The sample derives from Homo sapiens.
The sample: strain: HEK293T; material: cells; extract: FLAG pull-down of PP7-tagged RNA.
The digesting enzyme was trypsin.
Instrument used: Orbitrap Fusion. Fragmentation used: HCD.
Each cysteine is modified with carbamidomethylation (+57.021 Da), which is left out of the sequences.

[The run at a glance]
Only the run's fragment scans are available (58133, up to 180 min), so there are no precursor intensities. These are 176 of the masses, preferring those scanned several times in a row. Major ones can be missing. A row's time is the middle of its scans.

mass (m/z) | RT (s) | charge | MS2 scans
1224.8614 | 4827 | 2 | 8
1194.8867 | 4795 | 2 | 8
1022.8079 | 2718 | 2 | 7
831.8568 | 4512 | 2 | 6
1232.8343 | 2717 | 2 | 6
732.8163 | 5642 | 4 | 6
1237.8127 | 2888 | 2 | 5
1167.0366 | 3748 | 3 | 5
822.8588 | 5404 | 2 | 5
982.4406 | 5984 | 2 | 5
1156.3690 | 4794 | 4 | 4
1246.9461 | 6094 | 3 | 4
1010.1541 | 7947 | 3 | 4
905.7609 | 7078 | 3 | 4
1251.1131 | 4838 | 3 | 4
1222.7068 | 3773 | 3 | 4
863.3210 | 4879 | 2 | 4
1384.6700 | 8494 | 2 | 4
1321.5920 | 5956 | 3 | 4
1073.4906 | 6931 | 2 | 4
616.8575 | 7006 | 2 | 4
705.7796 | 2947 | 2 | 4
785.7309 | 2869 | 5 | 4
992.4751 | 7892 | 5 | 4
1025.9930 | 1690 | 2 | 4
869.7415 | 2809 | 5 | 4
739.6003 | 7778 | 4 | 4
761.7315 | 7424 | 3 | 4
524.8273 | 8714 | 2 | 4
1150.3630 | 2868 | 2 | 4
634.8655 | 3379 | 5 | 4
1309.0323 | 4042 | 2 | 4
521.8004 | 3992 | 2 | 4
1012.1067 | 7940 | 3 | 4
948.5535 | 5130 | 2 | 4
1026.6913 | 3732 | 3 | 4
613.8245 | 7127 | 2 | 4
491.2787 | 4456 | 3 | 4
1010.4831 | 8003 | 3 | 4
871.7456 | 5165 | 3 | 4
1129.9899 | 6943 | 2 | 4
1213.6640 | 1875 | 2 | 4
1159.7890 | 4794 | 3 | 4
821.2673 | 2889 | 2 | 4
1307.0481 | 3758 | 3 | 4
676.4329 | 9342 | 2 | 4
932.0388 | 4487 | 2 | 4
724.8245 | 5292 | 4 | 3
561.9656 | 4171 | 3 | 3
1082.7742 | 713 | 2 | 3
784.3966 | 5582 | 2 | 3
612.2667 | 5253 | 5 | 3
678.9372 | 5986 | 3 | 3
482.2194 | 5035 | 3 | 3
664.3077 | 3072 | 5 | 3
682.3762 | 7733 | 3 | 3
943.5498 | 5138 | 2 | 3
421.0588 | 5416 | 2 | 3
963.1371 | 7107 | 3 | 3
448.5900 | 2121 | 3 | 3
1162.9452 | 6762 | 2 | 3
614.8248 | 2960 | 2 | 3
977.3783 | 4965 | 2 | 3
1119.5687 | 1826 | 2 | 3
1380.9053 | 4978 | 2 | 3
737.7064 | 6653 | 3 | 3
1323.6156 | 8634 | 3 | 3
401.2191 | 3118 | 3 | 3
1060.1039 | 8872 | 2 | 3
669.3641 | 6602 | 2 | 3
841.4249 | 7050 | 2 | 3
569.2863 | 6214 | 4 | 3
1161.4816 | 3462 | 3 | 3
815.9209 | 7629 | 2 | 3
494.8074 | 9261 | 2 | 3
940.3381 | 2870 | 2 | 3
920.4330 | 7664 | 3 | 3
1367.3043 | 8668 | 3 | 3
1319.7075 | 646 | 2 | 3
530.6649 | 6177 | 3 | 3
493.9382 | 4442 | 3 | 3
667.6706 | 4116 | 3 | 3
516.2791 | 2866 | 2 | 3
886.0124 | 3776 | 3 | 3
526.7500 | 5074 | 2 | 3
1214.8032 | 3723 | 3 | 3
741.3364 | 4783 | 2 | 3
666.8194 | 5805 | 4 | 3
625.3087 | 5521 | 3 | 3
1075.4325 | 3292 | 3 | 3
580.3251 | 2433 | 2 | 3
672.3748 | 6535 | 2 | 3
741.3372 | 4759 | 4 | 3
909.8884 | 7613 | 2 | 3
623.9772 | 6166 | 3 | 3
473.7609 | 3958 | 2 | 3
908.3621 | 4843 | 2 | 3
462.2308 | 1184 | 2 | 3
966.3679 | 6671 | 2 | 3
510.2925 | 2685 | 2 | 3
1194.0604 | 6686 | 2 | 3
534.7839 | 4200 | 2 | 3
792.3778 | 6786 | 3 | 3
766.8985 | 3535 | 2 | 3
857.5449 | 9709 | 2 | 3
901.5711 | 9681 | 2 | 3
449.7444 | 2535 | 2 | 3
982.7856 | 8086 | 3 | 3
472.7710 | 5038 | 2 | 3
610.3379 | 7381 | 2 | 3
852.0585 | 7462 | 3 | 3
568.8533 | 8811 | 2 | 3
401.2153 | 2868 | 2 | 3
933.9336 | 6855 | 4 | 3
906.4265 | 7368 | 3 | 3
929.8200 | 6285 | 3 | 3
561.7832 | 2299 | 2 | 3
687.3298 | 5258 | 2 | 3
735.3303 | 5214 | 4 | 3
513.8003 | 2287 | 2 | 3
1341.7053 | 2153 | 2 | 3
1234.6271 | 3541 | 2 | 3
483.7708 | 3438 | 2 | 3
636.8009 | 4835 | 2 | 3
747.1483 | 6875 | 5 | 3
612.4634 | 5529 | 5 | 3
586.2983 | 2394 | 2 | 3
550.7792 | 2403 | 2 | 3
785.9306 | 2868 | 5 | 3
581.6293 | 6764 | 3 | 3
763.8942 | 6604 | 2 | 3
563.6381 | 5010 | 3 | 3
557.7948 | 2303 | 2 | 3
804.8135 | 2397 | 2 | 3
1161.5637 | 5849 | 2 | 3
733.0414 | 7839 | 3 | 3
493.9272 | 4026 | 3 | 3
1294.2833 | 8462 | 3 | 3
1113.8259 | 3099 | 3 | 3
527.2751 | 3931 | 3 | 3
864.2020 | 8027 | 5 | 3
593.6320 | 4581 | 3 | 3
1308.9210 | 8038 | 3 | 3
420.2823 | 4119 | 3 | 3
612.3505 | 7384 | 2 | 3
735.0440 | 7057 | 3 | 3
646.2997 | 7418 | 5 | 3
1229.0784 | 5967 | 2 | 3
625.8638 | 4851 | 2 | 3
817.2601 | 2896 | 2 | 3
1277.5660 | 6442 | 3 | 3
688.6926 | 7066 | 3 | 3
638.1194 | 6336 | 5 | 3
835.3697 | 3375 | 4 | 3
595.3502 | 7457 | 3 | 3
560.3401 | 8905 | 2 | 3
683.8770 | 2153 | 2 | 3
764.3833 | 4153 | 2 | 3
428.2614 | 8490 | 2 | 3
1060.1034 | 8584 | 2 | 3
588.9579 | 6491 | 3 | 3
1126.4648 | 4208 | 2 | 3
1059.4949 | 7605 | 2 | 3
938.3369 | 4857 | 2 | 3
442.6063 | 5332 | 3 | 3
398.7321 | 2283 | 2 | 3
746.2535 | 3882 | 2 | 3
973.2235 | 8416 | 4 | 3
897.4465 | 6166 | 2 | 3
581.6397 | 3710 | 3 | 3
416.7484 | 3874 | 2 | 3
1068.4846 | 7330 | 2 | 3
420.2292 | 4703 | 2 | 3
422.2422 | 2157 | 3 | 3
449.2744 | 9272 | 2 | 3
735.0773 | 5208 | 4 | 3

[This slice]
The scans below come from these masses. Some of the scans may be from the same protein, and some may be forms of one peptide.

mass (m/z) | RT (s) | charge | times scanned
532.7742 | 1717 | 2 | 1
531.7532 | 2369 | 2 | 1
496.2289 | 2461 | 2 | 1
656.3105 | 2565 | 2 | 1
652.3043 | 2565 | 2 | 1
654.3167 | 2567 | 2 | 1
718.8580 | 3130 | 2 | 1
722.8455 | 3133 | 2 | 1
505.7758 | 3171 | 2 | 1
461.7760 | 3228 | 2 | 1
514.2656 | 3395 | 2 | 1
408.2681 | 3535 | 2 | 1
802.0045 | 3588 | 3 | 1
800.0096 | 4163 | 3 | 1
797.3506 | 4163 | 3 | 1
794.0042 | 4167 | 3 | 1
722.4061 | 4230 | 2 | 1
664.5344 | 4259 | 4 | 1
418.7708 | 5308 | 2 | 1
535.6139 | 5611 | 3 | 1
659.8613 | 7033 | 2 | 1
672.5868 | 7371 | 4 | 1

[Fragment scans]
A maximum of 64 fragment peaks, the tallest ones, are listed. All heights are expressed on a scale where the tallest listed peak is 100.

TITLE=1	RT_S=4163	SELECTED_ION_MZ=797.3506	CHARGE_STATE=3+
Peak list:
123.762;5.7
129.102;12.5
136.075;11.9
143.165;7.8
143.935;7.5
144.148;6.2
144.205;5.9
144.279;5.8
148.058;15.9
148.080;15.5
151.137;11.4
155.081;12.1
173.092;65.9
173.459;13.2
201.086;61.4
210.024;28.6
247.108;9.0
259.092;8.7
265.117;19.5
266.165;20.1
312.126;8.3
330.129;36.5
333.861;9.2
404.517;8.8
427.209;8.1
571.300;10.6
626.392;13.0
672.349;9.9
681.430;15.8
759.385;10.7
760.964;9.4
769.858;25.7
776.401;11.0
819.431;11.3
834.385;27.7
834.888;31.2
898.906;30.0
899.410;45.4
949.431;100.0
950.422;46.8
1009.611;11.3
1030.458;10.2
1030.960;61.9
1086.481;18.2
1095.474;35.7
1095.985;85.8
Candidates, best first:
1) AEEYTEETEER[Label:13C(6)]EESTTGFDK[Label:2H(4)], 99%
Source protein: Thyroid hormone receptor-associated protein 3 (THRAP3, Q9Y2W1)
Annotation: 136.075 is imm Y | 151.137 is y1 | 173.092 is a2 | 201.086 is b2 | 247.108 is internal YT-18 | 259.092 is internal EE | 265.117 is internal YT | 266.165 is y2 | 330.129 is b3 | 571.300 is y5 | 672.349 is y6 | 759.385 is y7 | 769.858 is y13^2 | 834.385 is y14^2 | 834.888 is y14^2 isotope | 898.906 is y15^2 | 899.410 is y15^2 isotope | 949.431 is y16^2 | 1030.960 is y17^2 | 1086.481 is y18-18^2 | 1095.474 is y18^2 | 1095.985 is y18^2 isotope

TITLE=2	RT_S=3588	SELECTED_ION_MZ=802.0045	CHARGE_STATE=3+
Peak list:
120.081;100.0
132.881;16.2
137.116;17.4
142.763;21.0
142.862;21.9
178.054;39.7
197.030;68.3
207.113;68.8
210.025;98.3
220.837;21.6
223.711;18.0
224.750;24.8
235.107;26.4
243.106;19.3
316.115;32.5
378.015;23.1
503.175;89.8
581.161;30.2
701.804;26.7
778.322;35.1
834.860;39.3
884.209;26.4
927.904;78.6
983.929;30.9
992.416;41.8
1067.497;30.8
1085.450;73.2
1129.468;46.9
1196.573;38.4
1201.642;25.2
Candidates, best first:
1) FSGEEGEIEDDESGTENR[Label:13C(6)15N(4)]EEK[Label:13C(6)15N(2)], 90%
Source protein: Thyroid hormone receptor-associated protein 3 (THRAP3, Q9Y2W1)
Annotation: 120.081 is imm F | 137.116 is y1-18 | 207.113 is y3^2 | 235.107 is b2 | 316.115 is internal GEE | 778.322 is y13^2 | 834.860 is y14^2 | 927.904 is y16^2 | 983.929 is y17-17^2 | 992.416 is y17^2 | 1067.497 is y9 | 1085.450 is y19^2 | 1196.573 is y10

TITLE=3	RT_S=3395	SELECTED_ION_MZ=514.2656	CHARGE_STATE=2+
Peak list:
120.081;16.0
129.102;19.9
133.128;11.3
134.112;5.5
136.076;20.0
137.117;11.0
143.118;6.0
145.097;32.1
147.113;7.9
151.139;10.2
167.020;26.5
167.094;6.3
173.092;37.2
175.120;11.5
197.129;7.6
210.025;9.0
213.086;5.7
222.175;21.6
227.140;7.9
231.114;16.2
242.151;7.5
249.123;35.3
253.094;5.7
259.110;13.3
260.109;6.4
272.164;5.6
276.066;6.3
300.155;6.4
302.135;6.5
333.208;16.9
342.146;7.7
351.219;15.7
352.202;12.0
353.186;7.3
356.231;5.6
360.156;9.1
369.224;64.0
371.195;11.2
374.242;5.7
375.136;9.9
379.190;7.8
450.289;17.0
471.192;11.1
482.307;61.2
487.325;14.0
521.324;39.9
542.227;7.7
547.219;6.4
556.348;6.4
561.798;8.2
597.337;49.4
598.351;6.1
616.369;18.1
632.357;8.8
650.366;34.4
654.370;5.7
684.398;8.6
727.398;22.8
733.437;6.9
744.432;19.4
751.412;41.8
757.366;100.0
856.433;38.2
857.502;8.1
Candidates, best first:
1) EFTEAVEAK[Label:2H(4)], 99%
Source protein: Prohibitin 1 (PHB1, P35232)
Annotation: 120.081 is imm F | 133.128 is y1-18 | 134.112 is y1-17 | 151.139 is y1 | 222.175 is y2 | 249.123 is a2 | 259.110 is b2-18 | 300.155 is internal EAV | 302.135 is internal TEA | 333.208 is y3-18 | 351.219 is y3 | 360.156 is b3-18 | 371.195 is internal AVEA | 450.289 is y4 | 521.324 is y5 | 632.357 is y6-18 | 650.366 is y6 | 751.412 is y7

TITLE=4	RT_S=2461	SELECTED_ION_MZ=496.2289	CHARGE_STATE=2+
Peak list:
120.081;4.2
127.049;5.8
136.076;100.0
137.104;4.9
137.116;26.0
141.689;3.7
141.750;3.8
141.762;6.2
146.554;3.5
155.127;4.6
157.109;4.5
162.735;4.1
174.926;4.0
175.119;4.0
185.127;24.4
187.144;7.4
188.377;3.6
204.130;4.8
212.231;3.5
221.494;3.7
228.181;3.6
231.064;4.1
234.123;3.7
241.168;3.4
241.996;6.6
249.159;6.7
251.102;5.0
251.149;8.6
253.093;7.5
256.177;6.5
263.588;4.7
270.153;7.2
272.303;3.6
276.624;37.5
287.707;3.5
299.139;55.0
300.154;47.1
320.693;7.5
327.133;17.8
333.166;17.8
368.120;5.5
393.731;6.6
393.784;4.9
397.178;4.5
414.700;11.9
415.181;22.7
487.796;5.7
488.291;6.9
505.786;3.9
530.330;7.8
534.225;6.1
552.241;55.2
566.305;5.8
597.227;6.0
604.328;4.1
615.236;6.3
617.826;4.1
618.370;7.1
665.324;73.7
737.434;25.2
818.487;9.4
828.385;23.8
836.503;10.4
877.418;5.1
Candidates, best first:
1) YYLHDDR[Label:13C(6)15N(4)], 99%
Source protein: Thyroid hormone receptor-associated protein 3 (THRAP3, Q9Y2W1)
Annotation: 136.076 is imm Y | 185.127 is y1 | 251.149 is internal LH | 253.093 is internal HD | 276.624 is y4^2 | 299.139 is a2 | 300.154 is y2 | 327.133 is b2 | 333.166 is y5^2 | 368.120 is internal HDD | 414.700 is y6^2 | 415.181 is y3 | 534.225 is y4-18 | 552.241 is y4 | 665.324 is y5 | 828.385 is y6

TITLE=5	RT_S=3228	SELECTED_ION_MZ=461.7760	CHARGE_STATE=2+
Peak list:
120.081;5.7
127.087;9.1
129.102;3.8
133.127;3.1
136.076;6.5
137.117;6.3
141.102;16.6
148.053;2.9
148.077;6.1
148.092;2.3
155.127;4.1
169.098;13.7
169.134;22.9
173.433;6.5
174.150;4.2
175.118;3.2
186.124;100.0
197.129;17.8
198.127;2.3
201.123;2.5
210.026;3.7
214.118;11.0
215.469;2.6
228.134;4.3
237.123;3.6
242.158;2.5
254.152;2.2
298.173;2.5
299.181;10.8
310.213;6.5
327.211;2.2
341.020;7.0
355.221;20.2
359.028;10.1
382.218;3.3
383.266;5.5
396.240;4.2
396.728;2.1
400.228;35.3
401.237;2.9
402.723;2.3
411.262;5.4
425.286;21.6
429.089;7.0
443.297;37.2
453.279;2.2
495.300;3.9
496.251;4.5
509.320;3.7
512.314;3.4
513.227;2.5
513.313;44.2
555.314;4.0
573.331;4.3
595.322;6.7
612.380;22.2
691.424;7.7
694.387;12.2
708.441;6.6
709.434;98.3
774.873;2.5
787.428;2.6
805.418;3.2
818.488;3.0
Candidates, best first:
1) NVPVITGSK[Label:13C(6)15N(2)], 99%
Source protein: Prohibitin 1 (PHB1, P35232)
Annotation: 137.117 is y1-18 | 155.127 is y1 | 169.134 is internal VP-28 | 186.124 is a2 | 197.129 is internal VP | 214.118 is b2 | 242.158 is y2 | 299.181 is y3 | 310.213 is internal PVI | 355.221 is y7^2 | 382.218 is y4-18 | 396.240 is y8-17^2 | 400.228 is y4 | 411.262 is internal PVIT | 495.300 is y5-18 | 513.313 is y5 | 555.314 is internal PVITGS | 612.380 is y6 | 691.424 is y7-18 | 709.434 is y7

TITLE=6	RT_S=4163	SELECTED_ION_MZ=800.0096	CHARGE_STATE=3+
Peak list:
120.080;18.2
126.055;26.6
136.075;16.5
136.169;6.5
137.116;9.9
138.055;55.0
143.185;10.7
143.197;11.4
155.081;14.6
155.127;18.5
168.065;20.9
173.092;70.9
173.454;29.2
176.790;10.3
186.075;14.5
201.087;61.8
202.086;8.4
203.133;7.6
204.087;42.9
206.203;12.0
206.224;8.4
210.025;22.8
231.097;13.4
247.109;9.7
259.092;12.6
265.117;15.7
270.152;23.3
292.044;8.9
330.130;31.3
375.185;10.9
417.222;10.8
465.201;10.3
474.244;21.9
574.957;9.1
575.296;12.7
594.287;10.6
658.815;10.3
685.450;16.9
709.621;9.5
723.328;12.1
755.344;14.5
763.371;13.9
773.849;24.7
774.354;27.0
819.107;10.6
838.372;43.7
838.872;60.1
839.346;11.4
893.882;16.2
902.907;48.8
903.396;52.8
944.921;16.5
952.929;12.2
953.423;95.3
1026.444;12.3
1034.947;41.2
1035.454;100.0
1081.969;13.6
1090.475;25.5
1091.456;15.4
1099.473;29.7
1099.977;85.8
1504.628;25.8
Relative to scan 1, this peptide measures about 7.98 Da heavier. Shared peaks include scan 1's b2 and b3. Moved by the same mass, divided by the ion's charge: that scan's y13^2 to 773.849, y14^2 to 838.372, y15^2 to 902.907, y16^2 to 953.423, y17^2 to 1034.947.
Candidates, best first:
1) AEEYTEETEER[Label:13C(6)15N(4)]EESTTGFDK[Label:13C(6)15N(2)], 99%
Source protein: Thyroid hormone receptor-associated protein 3 (THRAP3, Q9Y2W1)
Annotation: 120.080 is imm F | 136.075 is imm Y | 137.116 is y1-18 | 155.127 is y1 | 173.092 is a2 | 201.087 is b2 | 231.097 is internal TE | 247.109 is internal YT-18 | 259.092 is internal EE | 265.117 is internal YT | 270.152 is y2 | 330.130 is b3 | 417.222 is y3 | 474.244 is y4 | 575.296 is y5 | 594.287 is y10^2 | 658.815 is y11^2 | 723.328 is y12^2 | 763.371 is y7 | 773.849 is y13^2 | 774.354 is y13^2 isotope | 838.372 is y14^2 | 838.872 is y14^2 isotope | 893.882 is y15-18^2 | 902.907 is y15^2 | 944.921 is y16-17^2 | 953.423 is y16^2 | 1026.444 is y17-17^2 | 1034.947 is y17^2 | 1035.454 is y17^2 isotope | 1090.475 is y18-18^2 | 1099.473 is y18^2

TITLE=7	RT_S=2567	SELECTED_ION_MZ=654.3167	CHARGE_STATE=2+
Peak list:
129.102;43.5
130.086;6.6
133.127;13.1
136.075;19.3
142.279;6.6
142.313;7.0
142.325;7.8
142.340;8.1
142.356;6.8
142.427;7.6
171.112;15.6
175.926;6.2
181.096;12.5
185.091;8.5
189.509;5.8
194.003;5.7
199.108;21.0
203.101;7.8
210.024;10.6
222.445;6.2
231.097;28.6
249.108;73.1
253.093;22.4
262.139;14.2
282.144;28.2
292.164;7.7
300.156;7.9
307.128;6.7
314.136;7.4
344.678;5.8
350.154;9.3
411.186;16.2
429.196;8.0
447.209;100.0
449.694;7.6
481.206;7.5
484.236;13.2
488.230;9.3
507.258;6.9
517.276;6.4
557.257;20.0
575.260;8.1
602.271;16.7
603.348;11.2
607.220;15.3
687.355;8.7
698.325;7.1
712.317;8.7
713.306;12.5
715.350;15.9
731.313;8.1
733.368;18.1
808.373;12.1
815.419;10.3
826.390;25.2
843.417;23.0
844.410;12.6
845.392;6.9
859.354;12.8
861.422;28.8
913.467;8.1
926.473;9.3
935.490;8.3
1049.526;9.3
Candidates, best first:
1) EEK[Label:2H(4)]DNIQPTTE, 99%
Source protein: Thyroid hormone receptor-associated protein 3 (THRAP3, Q9Y2W1)
Annotation: 171.112 is internal PT-28 | 181.096 is internal PT-18 | 185.091 is internal TT-18 | 199.108 is internal PT | 203.101 is internal TT | 231.097 is a2 | 249.108 is y2 | 282.144 is internal PTT-18 | 300.156 is internal PTT | 350.154 is y3 | 429.196 is y4-18 | 447.209 is y4 | 488.230 is b4-18 | 557.257 is y5-18 | 575.260 is y5 | 602.271 is b5-18 | 715.350 is b6-18 | 733.368 is b6 | 843.417 is b7-18 | 844.410 is b7-17 | 861.422 is b7 | 1049.526 is y9

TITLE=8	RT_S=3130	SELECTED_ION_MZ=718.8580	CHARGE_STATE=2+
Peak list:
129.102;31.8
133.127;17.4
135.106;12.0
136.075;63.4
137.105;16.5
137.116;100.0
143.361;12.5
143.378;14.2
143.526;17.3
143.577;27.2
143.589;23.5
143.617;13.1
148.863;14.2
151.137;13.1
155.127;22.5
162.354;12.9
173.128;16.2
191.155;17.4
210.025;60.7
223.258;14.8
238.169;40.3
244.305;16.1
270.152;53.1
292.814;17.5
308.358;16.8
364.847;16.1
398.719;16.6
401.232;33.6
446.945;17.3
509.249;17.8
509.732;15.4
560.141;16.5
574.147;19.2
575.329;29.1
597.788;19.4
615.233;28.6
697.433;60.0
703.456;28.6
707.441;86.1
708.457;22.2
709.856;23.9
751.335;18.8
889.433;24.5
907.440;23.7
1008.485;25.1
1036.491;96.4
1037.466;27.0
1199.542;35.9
Candidates, best first:
1) SIR[Label:13C(6)]PDNMSEYSK[Label:2H(4)], 70%
2) none of these, 30%
Source protein: Histone deacetylase 2 (HDAC2, Q92769) (or a close relative), if the peptide is right
Annotation: 133.127 is y1-18 | 136.075 is imm Y | 151.137 is y1 | 173.128 is a2 | 238.169 is y2 | 401.232 is y3 | 509.732 is b9-18^2 | 575.329 is b5 | 709.856 is p-18^2 | 889.433 is b8-18 | 907.440 is b8 | 1008.485 is a9 | 1036.491 is b9 | 1199.542 is b10

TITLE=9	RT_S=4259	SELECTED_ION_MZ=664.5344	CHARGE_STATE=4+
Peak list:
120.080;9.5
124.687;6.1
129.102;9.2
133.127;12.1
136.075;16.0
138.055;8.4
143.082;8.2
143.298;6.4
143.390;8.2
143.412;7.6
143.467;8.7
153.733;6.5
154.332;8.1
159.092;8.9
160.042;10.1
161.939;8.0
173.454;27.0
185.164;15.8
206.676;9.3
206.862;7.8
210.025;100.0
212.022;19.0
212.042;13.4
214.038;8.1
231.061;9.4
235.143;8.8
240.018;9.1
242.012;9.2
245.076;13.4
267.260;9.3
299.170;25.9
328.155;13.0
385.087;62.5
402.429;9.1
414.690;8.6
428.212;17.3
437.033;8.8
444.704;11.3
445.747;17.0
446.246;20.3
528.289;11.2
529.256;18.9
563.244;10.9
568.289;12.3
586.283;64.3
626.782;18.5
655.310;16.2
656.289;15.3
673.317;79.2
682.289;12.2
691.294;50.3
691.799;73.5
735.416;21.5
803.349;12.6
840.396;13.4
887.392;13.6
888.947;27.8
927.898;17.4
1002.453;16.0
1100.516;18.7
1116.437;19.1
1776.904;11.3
Candidates, best first:
1) WAHDK[Label:13C(6)15N(2)]FSGEEGEIEDDESGTENR[Label:13C(6)15N(4)], 90%
Source protein: Thyroid hormone receptor-associated protein 3 (THRAP3, Q9Y2W1)
Annotation: 120.080 is imm F | 159.092 is imm W | 299.170 is y2 | 328.155 is y6-18^2 | 428.212 is y3 | 529.256 is y4 | 586.283 is y5 | 626.782 is b11^2 | 655.310 is y6-18 | 656.289 is y6-17 | 673.317 is y6 | 682.289 is b12-18^2 | 691.294 is b12^2 | 691.799 is b12^2 isotope | 803.349 is b14-18^2

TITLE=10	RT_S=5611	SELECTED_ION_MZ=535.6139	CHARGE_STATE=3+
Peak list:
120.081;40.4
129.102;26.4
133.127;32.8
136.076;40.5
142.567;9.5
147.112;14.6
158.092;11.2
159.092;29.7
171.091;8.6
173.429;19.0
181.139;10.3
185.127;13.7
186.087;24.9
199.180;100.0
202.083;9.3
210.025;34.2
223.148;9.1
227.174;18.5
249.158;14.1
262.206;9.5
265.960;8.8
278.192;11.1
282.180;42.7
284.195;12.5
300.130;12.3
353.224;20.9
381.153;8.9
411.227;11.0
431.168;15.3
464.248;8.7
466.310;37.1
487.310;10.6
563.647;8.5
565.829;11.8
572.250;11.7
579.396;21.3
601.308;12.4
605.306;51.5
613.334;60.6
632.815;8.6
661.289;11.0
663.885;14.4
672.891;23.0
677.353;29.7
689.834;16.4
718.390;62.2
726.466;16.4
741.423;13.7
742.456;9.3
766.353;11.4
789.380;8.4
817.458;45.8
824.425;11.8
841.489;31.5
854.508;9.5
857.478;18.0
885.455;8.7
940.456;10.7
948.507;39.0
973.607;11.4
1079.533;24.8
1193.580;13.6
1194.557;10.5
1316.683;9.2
Candidates, best first:
1) LINANMMVLGHEPR[Label:13C(6)15N(4)], 99%
Source protein: 26S proteasome non-ATPase regulatory subunit 14 (PSMD14, O00487)
Annotation: 185.127 is y1 | 199.180 is a2 | 227.174 is b2 | 282.180 is y2 | 300.130 is internal NAN | 411.227 is y3 | 431.168 is internal NANM | 605.306 is y5 | 632.815 is y11^2 | 689.834 is y12^2 | 718.390 is y6 | 817.458 is y7 | 948.507 is y8 | 1079.533 is y9 | 1193.580 is y10

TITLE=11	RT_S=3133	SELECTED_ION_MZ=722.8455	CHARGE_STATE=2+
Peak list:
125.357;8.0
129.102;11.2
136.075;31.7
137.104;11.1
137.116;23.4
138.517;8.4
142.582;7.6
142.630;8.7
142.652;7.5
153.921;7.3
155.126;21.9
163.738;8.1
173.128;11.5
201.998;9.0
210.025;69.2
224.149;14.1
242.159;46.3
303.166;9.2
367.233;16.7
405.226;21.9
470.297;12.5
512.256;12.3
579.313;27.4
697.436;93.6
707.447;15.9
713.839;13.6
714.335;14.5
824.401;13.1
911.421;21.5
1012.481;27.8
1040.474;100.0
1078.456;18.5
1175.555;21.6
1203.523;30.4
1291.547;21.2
Candidates, best first:
1) SIR[Label:13C(6)15N(4)]PDNMSEYSK[Label:13C(6)15N(2)], 99%
Source protein: Histone deacetylase 2 (HDAC2, Q92769) (or a close relative)
Annotation: 136.075 is imm Y | 137.116 is y1-18 | 155.126 is y1 | 173.128 is a2 | 224.149 is y2-18 | 242.159 is y2 | 367.233 is b3 | 405.226 is y3 | 579.313 is b5 | 713.839 is p-18^2 | 714.335 is p-17^2 | 824.401 is b7 | 911.421 is b8 | 1012.481 is a9 | 1040.474 is b9 | 1078.456 is y9 | 1203.523 is b10

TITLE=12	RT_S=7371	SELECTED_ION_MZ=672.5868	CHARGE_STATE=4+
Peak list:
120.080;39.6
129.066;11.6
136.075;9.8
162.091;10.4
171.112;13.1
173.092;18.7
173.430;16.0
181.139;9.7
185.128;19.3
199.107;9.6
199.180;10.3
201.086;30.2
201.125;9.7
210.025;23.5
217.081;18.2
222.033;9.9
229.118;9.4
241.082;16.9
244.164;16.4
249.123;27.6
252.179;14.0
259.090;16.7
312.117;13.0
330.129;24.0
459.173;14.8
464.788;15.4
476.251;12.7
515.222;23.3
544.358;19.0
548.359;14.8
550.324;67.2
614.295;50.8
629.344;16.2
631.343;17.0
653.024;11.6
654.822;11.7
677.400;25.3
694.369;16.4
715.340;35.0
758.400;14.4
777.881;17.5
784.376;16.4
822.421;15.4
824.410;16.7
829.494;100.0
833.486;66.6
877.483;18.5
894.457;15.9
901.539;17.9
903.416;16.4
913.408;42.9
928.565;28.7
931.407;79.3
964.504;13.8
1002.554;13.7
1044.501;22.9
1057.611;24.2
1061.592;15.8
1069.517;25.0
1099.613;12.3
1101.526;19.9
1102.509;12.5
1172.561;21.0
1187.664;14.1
Candidates, best first:
1) TFEHVTSEIGAEEAEEVGVEHLLR[Label:13C(6)], 99%
Source protein: 26S proteasome non-ATPase regulatory subunit 7 (PSMD7, P51665)
Annotation: 120.080 is imm F | 129.066 is internal GA | 171.112 is internal IG | 173.092 is internal AE-28 | 181.139 is y1 | 201.086 is internal AE | 201.125 is internal VT | 217.081 is internal SE | 229.118 is internal EV | 241.082 is internal EE-18 | 249.123 is b2 | 259.090 is internal EE | 312.117 is internal AEE-18 | 330.129 is internal AEE | 459.173 is internal EEAE | 464.788 is y8^2 | 515.222 is b4 | 544.358 is y4 | 614.295 is b5 | 629.344 is y11^2 | 715.340 is b6 | 758.400 is y13^2 | 784.376 is b7-18 | 822.421 is y15^2 | 829.494 is y7 | 903.416 is a8 | 913.408 is b8-18 | 928.565 is y8 | 931.407 is b8 | 1044.501 is b9 | 1057.611 is y9 | 1101.526 is b10 | 1172.561 is b11

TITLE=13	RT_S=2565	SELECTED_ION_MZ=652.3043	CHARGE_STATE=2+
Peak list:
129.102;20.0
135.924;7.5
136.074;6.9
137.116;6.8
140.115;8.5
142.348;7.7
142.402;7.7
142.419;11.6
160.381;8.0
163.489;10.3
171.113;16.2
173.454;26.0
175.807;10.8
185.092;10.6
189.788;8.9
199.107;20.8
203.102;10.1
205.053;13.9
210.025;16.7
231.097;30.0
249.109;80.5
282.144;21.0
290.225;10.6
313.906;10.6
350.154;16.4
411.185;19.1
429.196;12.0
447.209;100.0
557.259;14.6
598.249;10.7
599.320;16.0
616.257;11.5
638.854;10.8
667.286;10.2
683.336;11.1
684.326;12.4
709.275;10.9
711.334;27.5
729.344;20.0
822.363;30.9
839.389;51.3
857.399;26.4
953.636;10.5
Against scan 7, the neutral mass is about 4.02 Da lighter. Recurring here: that scan's y2, y3 and y4. Shifted by that mass: scan 7's b6 to 729.344, b7 to 857.399.
Candidates, best first:
1) EEKDNIQPTTE, 99%
Source protein: Thyroid hormone receptor-associated protein 3 (THRAP3, Q9Y2W1)
Annotation: 171.113 is internal PT-28 | 185.092 is internal TT-18 | 199.107 is internal PT | 203.102 is internal TT | 231.097 is a2 | 249.109 is y2 | 350.154 is y3 | 429.196 is b7^2 | 447.209 is y4 | 557.259 is y5-18 | 598.249 is b5-18 | 616.257 is b5 | 711.334 is b6-18 | 729.344 is b6 | 839.389 is b7-18 | 857.399 is b7

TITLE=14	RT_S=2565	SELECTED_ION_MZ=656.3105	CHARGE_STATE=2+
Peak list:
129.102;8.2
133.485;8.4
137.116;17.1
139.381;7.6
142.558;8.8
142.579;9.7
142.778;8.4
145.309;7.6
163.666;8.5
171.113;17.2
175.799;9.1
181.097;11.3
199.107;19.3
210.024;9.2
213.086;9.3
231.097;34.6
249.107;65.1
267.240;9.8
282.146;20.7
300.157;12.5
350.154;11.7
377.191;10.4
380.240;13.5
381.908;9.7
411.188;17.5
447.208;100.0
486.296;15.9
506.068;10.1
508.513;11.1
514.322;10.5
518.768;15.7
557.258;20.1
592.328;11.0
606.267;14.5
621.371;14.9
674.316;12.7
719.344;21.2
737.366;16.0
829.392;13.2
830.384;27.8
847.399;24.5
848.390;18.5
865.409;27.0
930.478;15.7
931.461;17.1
Against scan 13, the neutral mass is about 8.01 Da heavier. Shared peaks include that scan's y2, y3 and y4. Moved by the same mass: scan 13's b7 to 865.409.
Candidates, best first:
1) EEK[Label:13C(6)15N(2)]DNIQPTTE, 80%
2) none of these, 20%
Source protein: Thyroid hormone receptor-associated protein 3 (THRAP3, Q9Y2W1), if the peptide is right
Annotation: 171.113 is internal PT-28 | 181.097 is internal PT-18 | 199.107 is internal PT | 231.097 is a2 | 249.107 is y2 | 350.154 is y3 | 377.191 is b3-18 | 447.208 is y4 | 557.258 is y5-18 | 719.344 is b6-18 | 847.399 is b7-18 | 848.390 is b7-17 | 865.409 is b7

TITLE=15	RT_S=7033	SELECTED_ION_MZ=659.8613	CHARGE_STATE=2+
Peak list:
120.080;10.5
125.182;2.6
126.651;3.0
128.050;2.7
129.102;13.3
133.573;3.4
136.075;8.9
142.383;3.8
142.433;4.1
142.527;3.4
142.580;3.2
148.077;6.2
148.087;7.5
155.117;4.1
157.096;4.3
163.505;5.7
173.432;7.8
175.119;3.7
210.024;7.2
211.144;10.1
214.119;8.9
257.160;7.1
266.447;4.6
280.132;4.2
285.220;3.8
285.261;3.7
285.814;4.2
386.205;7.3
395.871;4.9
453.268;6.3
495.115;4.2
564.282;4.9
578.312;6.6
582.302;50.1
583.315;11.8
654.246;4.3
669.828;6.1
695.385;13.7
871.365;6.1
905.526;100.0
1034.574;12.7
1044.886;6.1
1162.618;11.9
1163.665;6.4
Candidates, best first:
1) GVGAEPLLPWNR[Label:13C(6)15N(4)], 99%
Source protein: 5'-3' exoribonuclease 2 (XRN2, Q9H0D6)
Annotation: 129.102 is a2 | 157.096 is b2 | 211.144 is internal PL | 214.119 is b3 | 453.268 is y7^2 | 582.302 is y4 | 695.385 is y5 | 905.526 is y7 | 1034.574 is y8 | 1162.618 is y10

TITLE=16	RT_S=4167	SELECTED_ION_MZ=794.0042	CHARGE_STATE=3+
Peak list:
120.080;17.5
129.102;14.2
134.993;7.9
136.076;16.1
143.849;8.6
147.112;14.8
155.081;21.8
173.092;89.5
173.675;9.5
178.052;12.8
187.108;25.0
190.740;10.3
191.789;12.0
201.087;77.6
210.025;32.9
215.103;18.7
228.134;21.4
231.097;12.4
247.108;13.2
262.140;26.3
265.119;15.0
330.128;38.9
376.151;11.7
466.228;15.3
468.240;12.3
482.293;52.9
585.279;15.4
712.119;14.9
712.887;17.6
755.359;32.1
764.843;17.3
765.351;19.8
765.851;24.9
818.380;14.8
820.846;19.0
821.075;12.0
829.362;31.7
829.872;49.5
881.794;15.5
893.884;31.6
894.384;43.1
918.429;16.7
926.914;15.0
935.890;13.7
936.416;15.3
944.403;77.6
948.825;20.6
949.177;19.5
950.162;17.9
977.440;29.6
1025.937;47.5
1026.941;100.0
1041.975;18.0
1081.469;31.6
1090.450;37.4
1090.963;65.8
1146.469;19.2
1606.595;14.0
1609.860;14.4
Against scan 1, the neutral mass is about 10.04 Da lighter. Recurring here: scan 1's b2 and b3. Shifted by that mass, divided by the ion's charge: that scan's y13^2 to 764.843, y14^2 to 829.362, y15^2 to 893.884, y16^2 to 944.403, y17^2 to 1025.937.
Candidates, best first:
1) AEEYTEETEEREESTTGFDK, 99%
Source protein: Thyroid hormone receptor-associated protein 3 (THRAP3, Q9Y2W1)
Annotation: 120.080 is imm F | 129.102 is y1-18 | 136.076 is imm Y | 147.112 is y1 | 173.092 is a2 | 201.087 is b2 | 231.097 is internal TE | 247.108 is internal YT-18 | 262.140 is y2 | 265.119 is internal YT | 330.128 is b3 | 466.228 is y4 | 585.279 is y10^2 | 755.359 is y7 | 764.843 is y13^2 | 765.351 is y13^2 isotope | 765.851 is y13^2 2nd isotope | 820.846 is y14-17^2 | 829.362 is y14^2 | 893.884 is y15^2 | 894.384 is y15^2 isotope | 935.890 is y16-17^2 | 944.403 is y16^2 | 1025.937 is y17^2 | 1081.469 is y18-18^2 | 1090.450 is y18^2 | 1146.469 is y19-17^2

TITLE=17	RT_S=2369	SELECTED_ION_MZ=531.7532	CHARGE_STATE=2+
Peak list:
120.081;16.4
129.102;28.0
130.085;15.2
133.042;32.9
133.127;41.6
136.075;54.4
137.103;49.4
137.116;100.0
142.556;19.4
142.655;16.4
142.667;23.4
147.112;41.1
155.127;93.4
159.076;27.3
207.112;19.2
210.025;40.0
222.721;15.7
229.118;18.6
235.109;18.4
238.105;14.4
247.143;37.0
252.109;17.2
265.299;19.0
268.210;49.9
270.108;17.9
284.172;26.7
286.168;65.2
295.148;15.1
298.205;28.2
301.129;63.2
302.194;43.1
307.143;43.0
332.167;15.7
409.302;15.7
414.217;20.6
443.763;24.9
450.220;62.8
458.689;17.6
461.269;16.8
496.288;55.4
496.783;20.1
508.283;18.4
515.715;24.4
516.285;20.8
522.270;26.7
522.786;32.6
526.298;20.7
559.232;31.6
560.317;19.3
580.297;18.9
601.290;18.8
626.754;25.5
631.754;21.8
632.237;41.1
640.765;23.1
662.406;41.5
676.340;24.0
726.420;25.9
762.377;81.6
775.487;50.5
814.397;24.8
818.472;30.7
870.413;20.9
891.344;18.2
Candidates, best first:
1) YHSDEYIK[Label:13C(6)15N(2)], 99%
Source protein: Histone deacetylase 2 (HDAC2, Q92769)
Annotation: 136.075 is imm Y | 137.116 is y1-18 | 155.127 is y1 | 268.210 is y2 | 301.129 is b2 | 450.220 is y7^2 | 560.317 is y4 | 632.237 is b5 | 762.377 is y6

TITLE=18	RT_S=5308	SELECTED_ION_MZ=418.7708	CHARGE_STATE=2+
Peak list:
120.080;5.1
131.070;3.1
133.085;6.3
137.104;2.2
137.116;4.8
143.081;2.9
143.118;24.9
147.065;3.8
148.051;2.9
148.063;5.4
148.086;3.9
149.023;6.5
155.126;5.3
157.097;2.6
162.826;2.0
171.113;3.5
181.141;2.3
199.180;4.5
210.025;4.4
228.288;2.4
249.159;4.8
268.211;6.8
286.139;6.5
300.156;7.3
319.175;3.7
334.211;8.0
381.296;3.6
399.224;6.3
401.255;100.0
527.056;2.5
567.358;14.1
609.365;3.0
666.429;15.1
Candidates, best first:
1) GLVGEIIK[Label:13C(6)15N(2)], 99%
Source protein: Nucleoside diphosphate kinase A (NME1, P15531) (or a close relative)
Annotation: 137.116 is y1-18 | 143.118 is a2 | 155.126 is y1 | 171.113 is b2 | 268.211 is y2 | 286.139 is internal VGE | 300.156 is internal GEI | 381.296 is y3 | 399.224 is internal LVGE | 567.358 is y5 | 666.429 is y6

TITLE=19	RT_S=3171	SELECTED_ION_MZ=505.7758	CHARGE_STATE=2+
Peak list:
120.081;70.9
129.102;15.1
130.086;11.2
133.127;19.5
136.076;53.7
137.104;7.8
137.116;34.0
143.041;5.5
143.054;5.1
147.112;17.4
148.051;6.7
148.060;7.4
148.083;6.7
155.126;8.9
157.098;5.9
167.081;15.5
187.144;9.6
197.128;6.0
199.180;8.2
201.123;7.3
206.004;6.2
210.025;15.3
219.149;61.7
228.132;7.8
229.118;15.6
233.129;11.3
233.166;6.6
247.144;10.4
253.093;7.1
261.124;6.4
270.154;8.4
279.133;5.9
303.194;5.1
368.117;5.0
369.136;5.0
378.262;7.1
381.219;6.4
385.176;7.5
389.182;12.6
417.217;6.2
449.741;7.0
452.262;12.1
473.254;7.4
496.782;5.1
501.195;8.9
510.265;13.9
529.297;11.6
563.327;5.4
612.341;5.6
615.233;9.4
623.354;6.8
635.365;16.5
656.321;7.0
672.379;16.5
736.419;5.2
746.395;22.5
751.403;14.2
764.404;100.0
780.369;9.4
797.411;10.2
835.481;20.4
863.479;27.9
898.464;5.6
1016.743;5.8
Candidates, best first:
1) FVEEQNLK[Label:2H(4)], 98%
Source protein: 6-phosphofructo-2-kinase/fructose-2,6-bisphosphatase 3 (PFKFB3, Q16875)
Annotation: 120.081 is imm F | 133.127 is y1-18 | 219.149 is a2 | 247.144 is b2 | 378.262 is y3 | 501.195 is internal EEQN | 635.365 is y5 | 746.395 is y6-18 | 764.404 is y6 | 863.479 is y7

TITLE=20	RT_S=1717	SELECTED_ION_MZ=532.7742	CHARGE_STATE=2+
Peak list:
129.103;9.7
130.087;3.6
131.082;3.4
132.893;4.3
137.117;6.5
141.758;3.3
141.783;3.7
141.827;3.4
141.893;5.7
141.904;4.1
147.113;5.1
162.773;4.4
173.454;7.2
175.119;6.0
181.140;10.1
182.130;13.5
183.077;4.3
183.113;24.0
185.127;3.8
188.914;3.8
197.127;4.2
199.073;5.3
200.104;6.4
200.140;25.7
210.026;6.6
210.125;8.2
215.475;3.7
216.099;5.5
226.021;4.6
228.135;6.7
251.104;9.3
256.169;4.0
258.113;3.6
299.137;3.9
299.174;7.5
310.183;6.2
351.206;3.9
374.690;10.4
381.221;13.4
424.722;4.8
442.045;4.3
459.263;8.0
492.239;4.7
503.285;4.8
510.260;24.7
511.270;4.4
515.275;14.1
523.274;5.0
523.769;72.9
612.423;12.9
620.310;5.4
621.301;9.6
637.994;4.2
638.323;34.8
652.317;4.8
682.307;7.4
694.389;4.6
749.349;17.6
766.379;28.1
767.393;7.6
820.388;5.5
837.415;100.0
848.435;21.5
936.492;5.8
Candidates, best first:
1) QVAQQEAER[Label:13C(6)], 99%
Source protein: Prohibitin 1 (PHB1, P35232)
Annotation: 181.140 is y1 | 200.104 is internal AQ | 200.140 is a2 | 210.125 is b2-18 | 228.135 is b2 | 299.174 is b3 | 310.183 is y2 | 374.690 is y6-18^2 | 381.221 is y3 | 510.260 is y4 | 523.769 is p-18^2 | 620.310 is y5-18 | 621.301 is y5-17 | 638.323 is y5 | 749.349 is y6-17 | 766.379 is y6 | 820.388 is y7-17 | 837.415 is y7 | 936.492 is y8

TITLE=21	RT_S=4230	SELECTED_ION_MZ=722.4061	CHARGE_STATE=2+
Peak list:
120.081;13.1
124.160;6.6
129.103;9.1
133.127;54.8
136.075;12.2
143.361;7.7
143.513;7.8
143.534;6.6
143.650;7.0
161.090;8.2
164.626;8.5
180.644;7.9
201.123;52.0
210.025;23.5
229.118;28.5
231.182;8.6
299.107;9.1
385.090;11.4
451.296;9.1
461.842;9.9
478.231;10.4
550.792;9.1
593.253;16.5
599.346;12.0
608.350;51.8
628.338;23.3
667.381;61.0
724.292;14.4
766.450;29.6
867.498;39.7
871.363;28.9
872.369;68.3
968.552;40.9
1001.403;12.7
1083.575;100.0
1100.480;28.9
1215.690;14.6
Candidates, best first:
1) DIK[Label:2H(4)]DTTVGTLSQR[Label:13C(6)], 99%
Source protein: 26S proteasome non-ATPase regulatory subunit 7 (PSMD7, P51665)
Annotation: 201.123 is a2 | 229.118 is b2 | 599.346 is y11-18^2 | 608.350 is y11^2 | 667.381 is y6 | 766.450 is y7 | 867.498 is y8 | 968.552 is y9 | 1083.575 is y10 | 1215.690 is y11

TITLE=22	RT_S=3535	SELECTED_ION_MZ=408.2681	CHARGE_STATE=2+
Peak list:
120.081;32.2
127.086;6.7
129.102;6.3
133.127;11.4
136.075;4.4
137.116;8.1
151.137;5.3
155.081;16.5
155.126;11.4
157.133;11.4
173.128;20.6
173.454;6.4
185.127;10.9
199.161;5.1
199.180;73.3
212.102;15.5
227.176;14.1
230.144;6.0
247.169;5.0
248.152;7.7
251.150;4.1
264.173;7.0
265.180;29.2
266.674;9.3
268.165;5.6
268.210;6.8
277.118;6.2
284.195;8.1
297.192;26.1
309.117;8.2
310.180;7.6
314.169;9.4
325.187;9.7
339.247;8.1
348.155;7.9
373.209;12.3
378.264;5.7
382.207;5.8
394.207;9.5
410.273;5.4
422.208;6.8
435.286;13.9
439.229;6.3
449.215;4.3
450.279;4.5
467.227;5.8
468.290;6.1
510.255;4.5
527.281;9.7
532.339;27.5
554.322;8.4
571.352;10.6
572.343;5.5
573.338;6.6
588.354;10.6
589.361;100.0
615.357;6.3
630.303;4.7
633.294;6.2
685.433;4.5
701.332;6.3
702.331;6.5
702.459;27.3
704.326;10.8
Candidates, best first:
1) ILGPGLNK[Label:2H(4)], 99%
Source protein: Large ribosomal subunit protein uL1 (RPL10A, P62906)
Annotation: 133.127 is y1-18 | 151.137 is y1 | 199.180 is a2 | 212.102 is internal GPG | 227.176 is b2 | 247.169 is y2-18 | 248.152 is y2-17 | 265.180 is y2 | 266.674 is y5^2 | 268.165 is internal LGP | 284.195 is b3 | 325.187 is internal LGPG | 378.264 is y3 | 382.207 is internal PGLN | 435.286 is y4 | 532.339 is y5 | 589.361 is y6

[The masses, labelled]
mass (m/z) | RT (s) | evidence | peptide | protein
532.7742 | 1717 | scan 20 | QVAQQEAER[Label:13C(6)] | PHB1
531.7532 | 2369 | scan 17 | YHSDEYIK[Label:13C(6)15N(2)] | HDAC2
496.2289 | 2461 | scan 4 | YYLHDDR[Label:13C(6)15N(4)] | THRAP3
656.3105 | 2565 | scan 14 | EEK[Label:13C(6)15N(2)]DNIQPTTE (uncertain) | THRAP3, if the peptide is right
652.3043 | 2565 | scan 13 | EEKDNIQPTTE | THRAP3
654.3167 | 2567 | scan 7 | EEK[Label:2H(4)]DNIQPTTE | THRAP3
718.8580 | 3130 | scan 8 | SIR[Label:13C(6)]PDNMSEYSK[Label:2H(4)] (uncertain) | HDAC2 (or a close relative), if the peptide is right
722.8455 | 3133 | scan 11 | SIR[Label:13C(6)15N(4)]PDNMSEYSK[Label:13C(6)15N(2)] | HDAC2 (or a close relative)
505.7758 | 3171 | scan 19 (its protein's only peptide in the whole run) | FVEEQNLK[Label:2H(4)] | PFKFB3 (rests on one peptide)
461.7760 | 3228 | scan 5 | NVPVITGSK[Label:13C(6)15N(2)] | PHB1
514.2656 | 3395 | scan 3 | EFTEAVEAK[Label:2H(4)] | PHB1
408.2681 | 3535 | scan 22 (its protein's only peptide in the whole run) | ILGPGLNK[Label:2H(4)] | RPL10A (rests on one peptide)
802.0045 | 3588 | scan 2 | FSGEEGEIEDDESGTENR[Label:13C(6)15N(4)]EEK[Label:13C(6)15N(2)] | THRAP3
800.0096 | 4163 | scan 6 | AEEYTEETEER[Label:13C(6)15N(4)]EESTTGFDK[Label:13C(6)15N(2)] | THRAP3
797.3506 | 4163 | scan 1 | AEEYTEETEER[Label:13C(6)]EESTTGFDK[Label:2H(4)] | THRAP3
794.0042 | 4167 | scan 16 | AEEYTEETEEREESTTGFDK | THRAP3
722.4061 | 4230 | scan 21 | DIK[Label:2H(4)]DTTVGTLSQR[Label:13C(6)] | PSMD7
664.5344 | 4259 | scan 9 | WAHDK[Label:13C(6)15N(2)]FSGEEGEIEDDESGTENR[Label:13C(6)15N(4)] | THRAP3
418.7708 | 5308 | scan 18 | GLVGEIIK[Label:13C(6)15N(2)] | NME1 (or a close relative)
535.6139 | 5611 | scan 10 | LINANMMVLGHEPR[Label:13C(6)15N(4)] | PSMD14
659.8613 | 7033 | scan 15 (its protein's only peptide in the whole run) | GVGAEPLLPWNR[Label:13C(6)15N(4)] | XRN2 (rests on one peptide)
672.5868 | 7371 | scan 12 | TFEHVTSEIGAEEAEEVGVEHLLR[Label:13C(6)] | PSMD7

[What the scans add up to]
- Scans 1, 2, 4, 6, 7, 9, 13 and 16: 5 peptides of Thyroid hormone receptor-associated protein 3 (THRAP3, Q9Y2W1). These scans cover residues 792-811, 880-886 and 922-955 of its 955 residues. Scan 14 may belong here too.
- Scans 3, 5 and 20: 3 peptides of Prohibitin 1 (PHB1, P35232). These scans cover residues 75-83 and 178-195 of its 272 residues.
- Scans 11 and 17: 2 peptides of Histone deacetylase 2 (HDAC2, Q92769). These scans cover residues 68-75 and 79-90 of its 488 residues. 1 of the peptides could also come from a close relative. Scan 8 may belong here too.
- Scans 12 and 21: 2 peptides of 26S proteasome non-ATPase regulatory subunit 7 (PSMD7, P51665). These scans cover residues 154-190 of its 324 residues.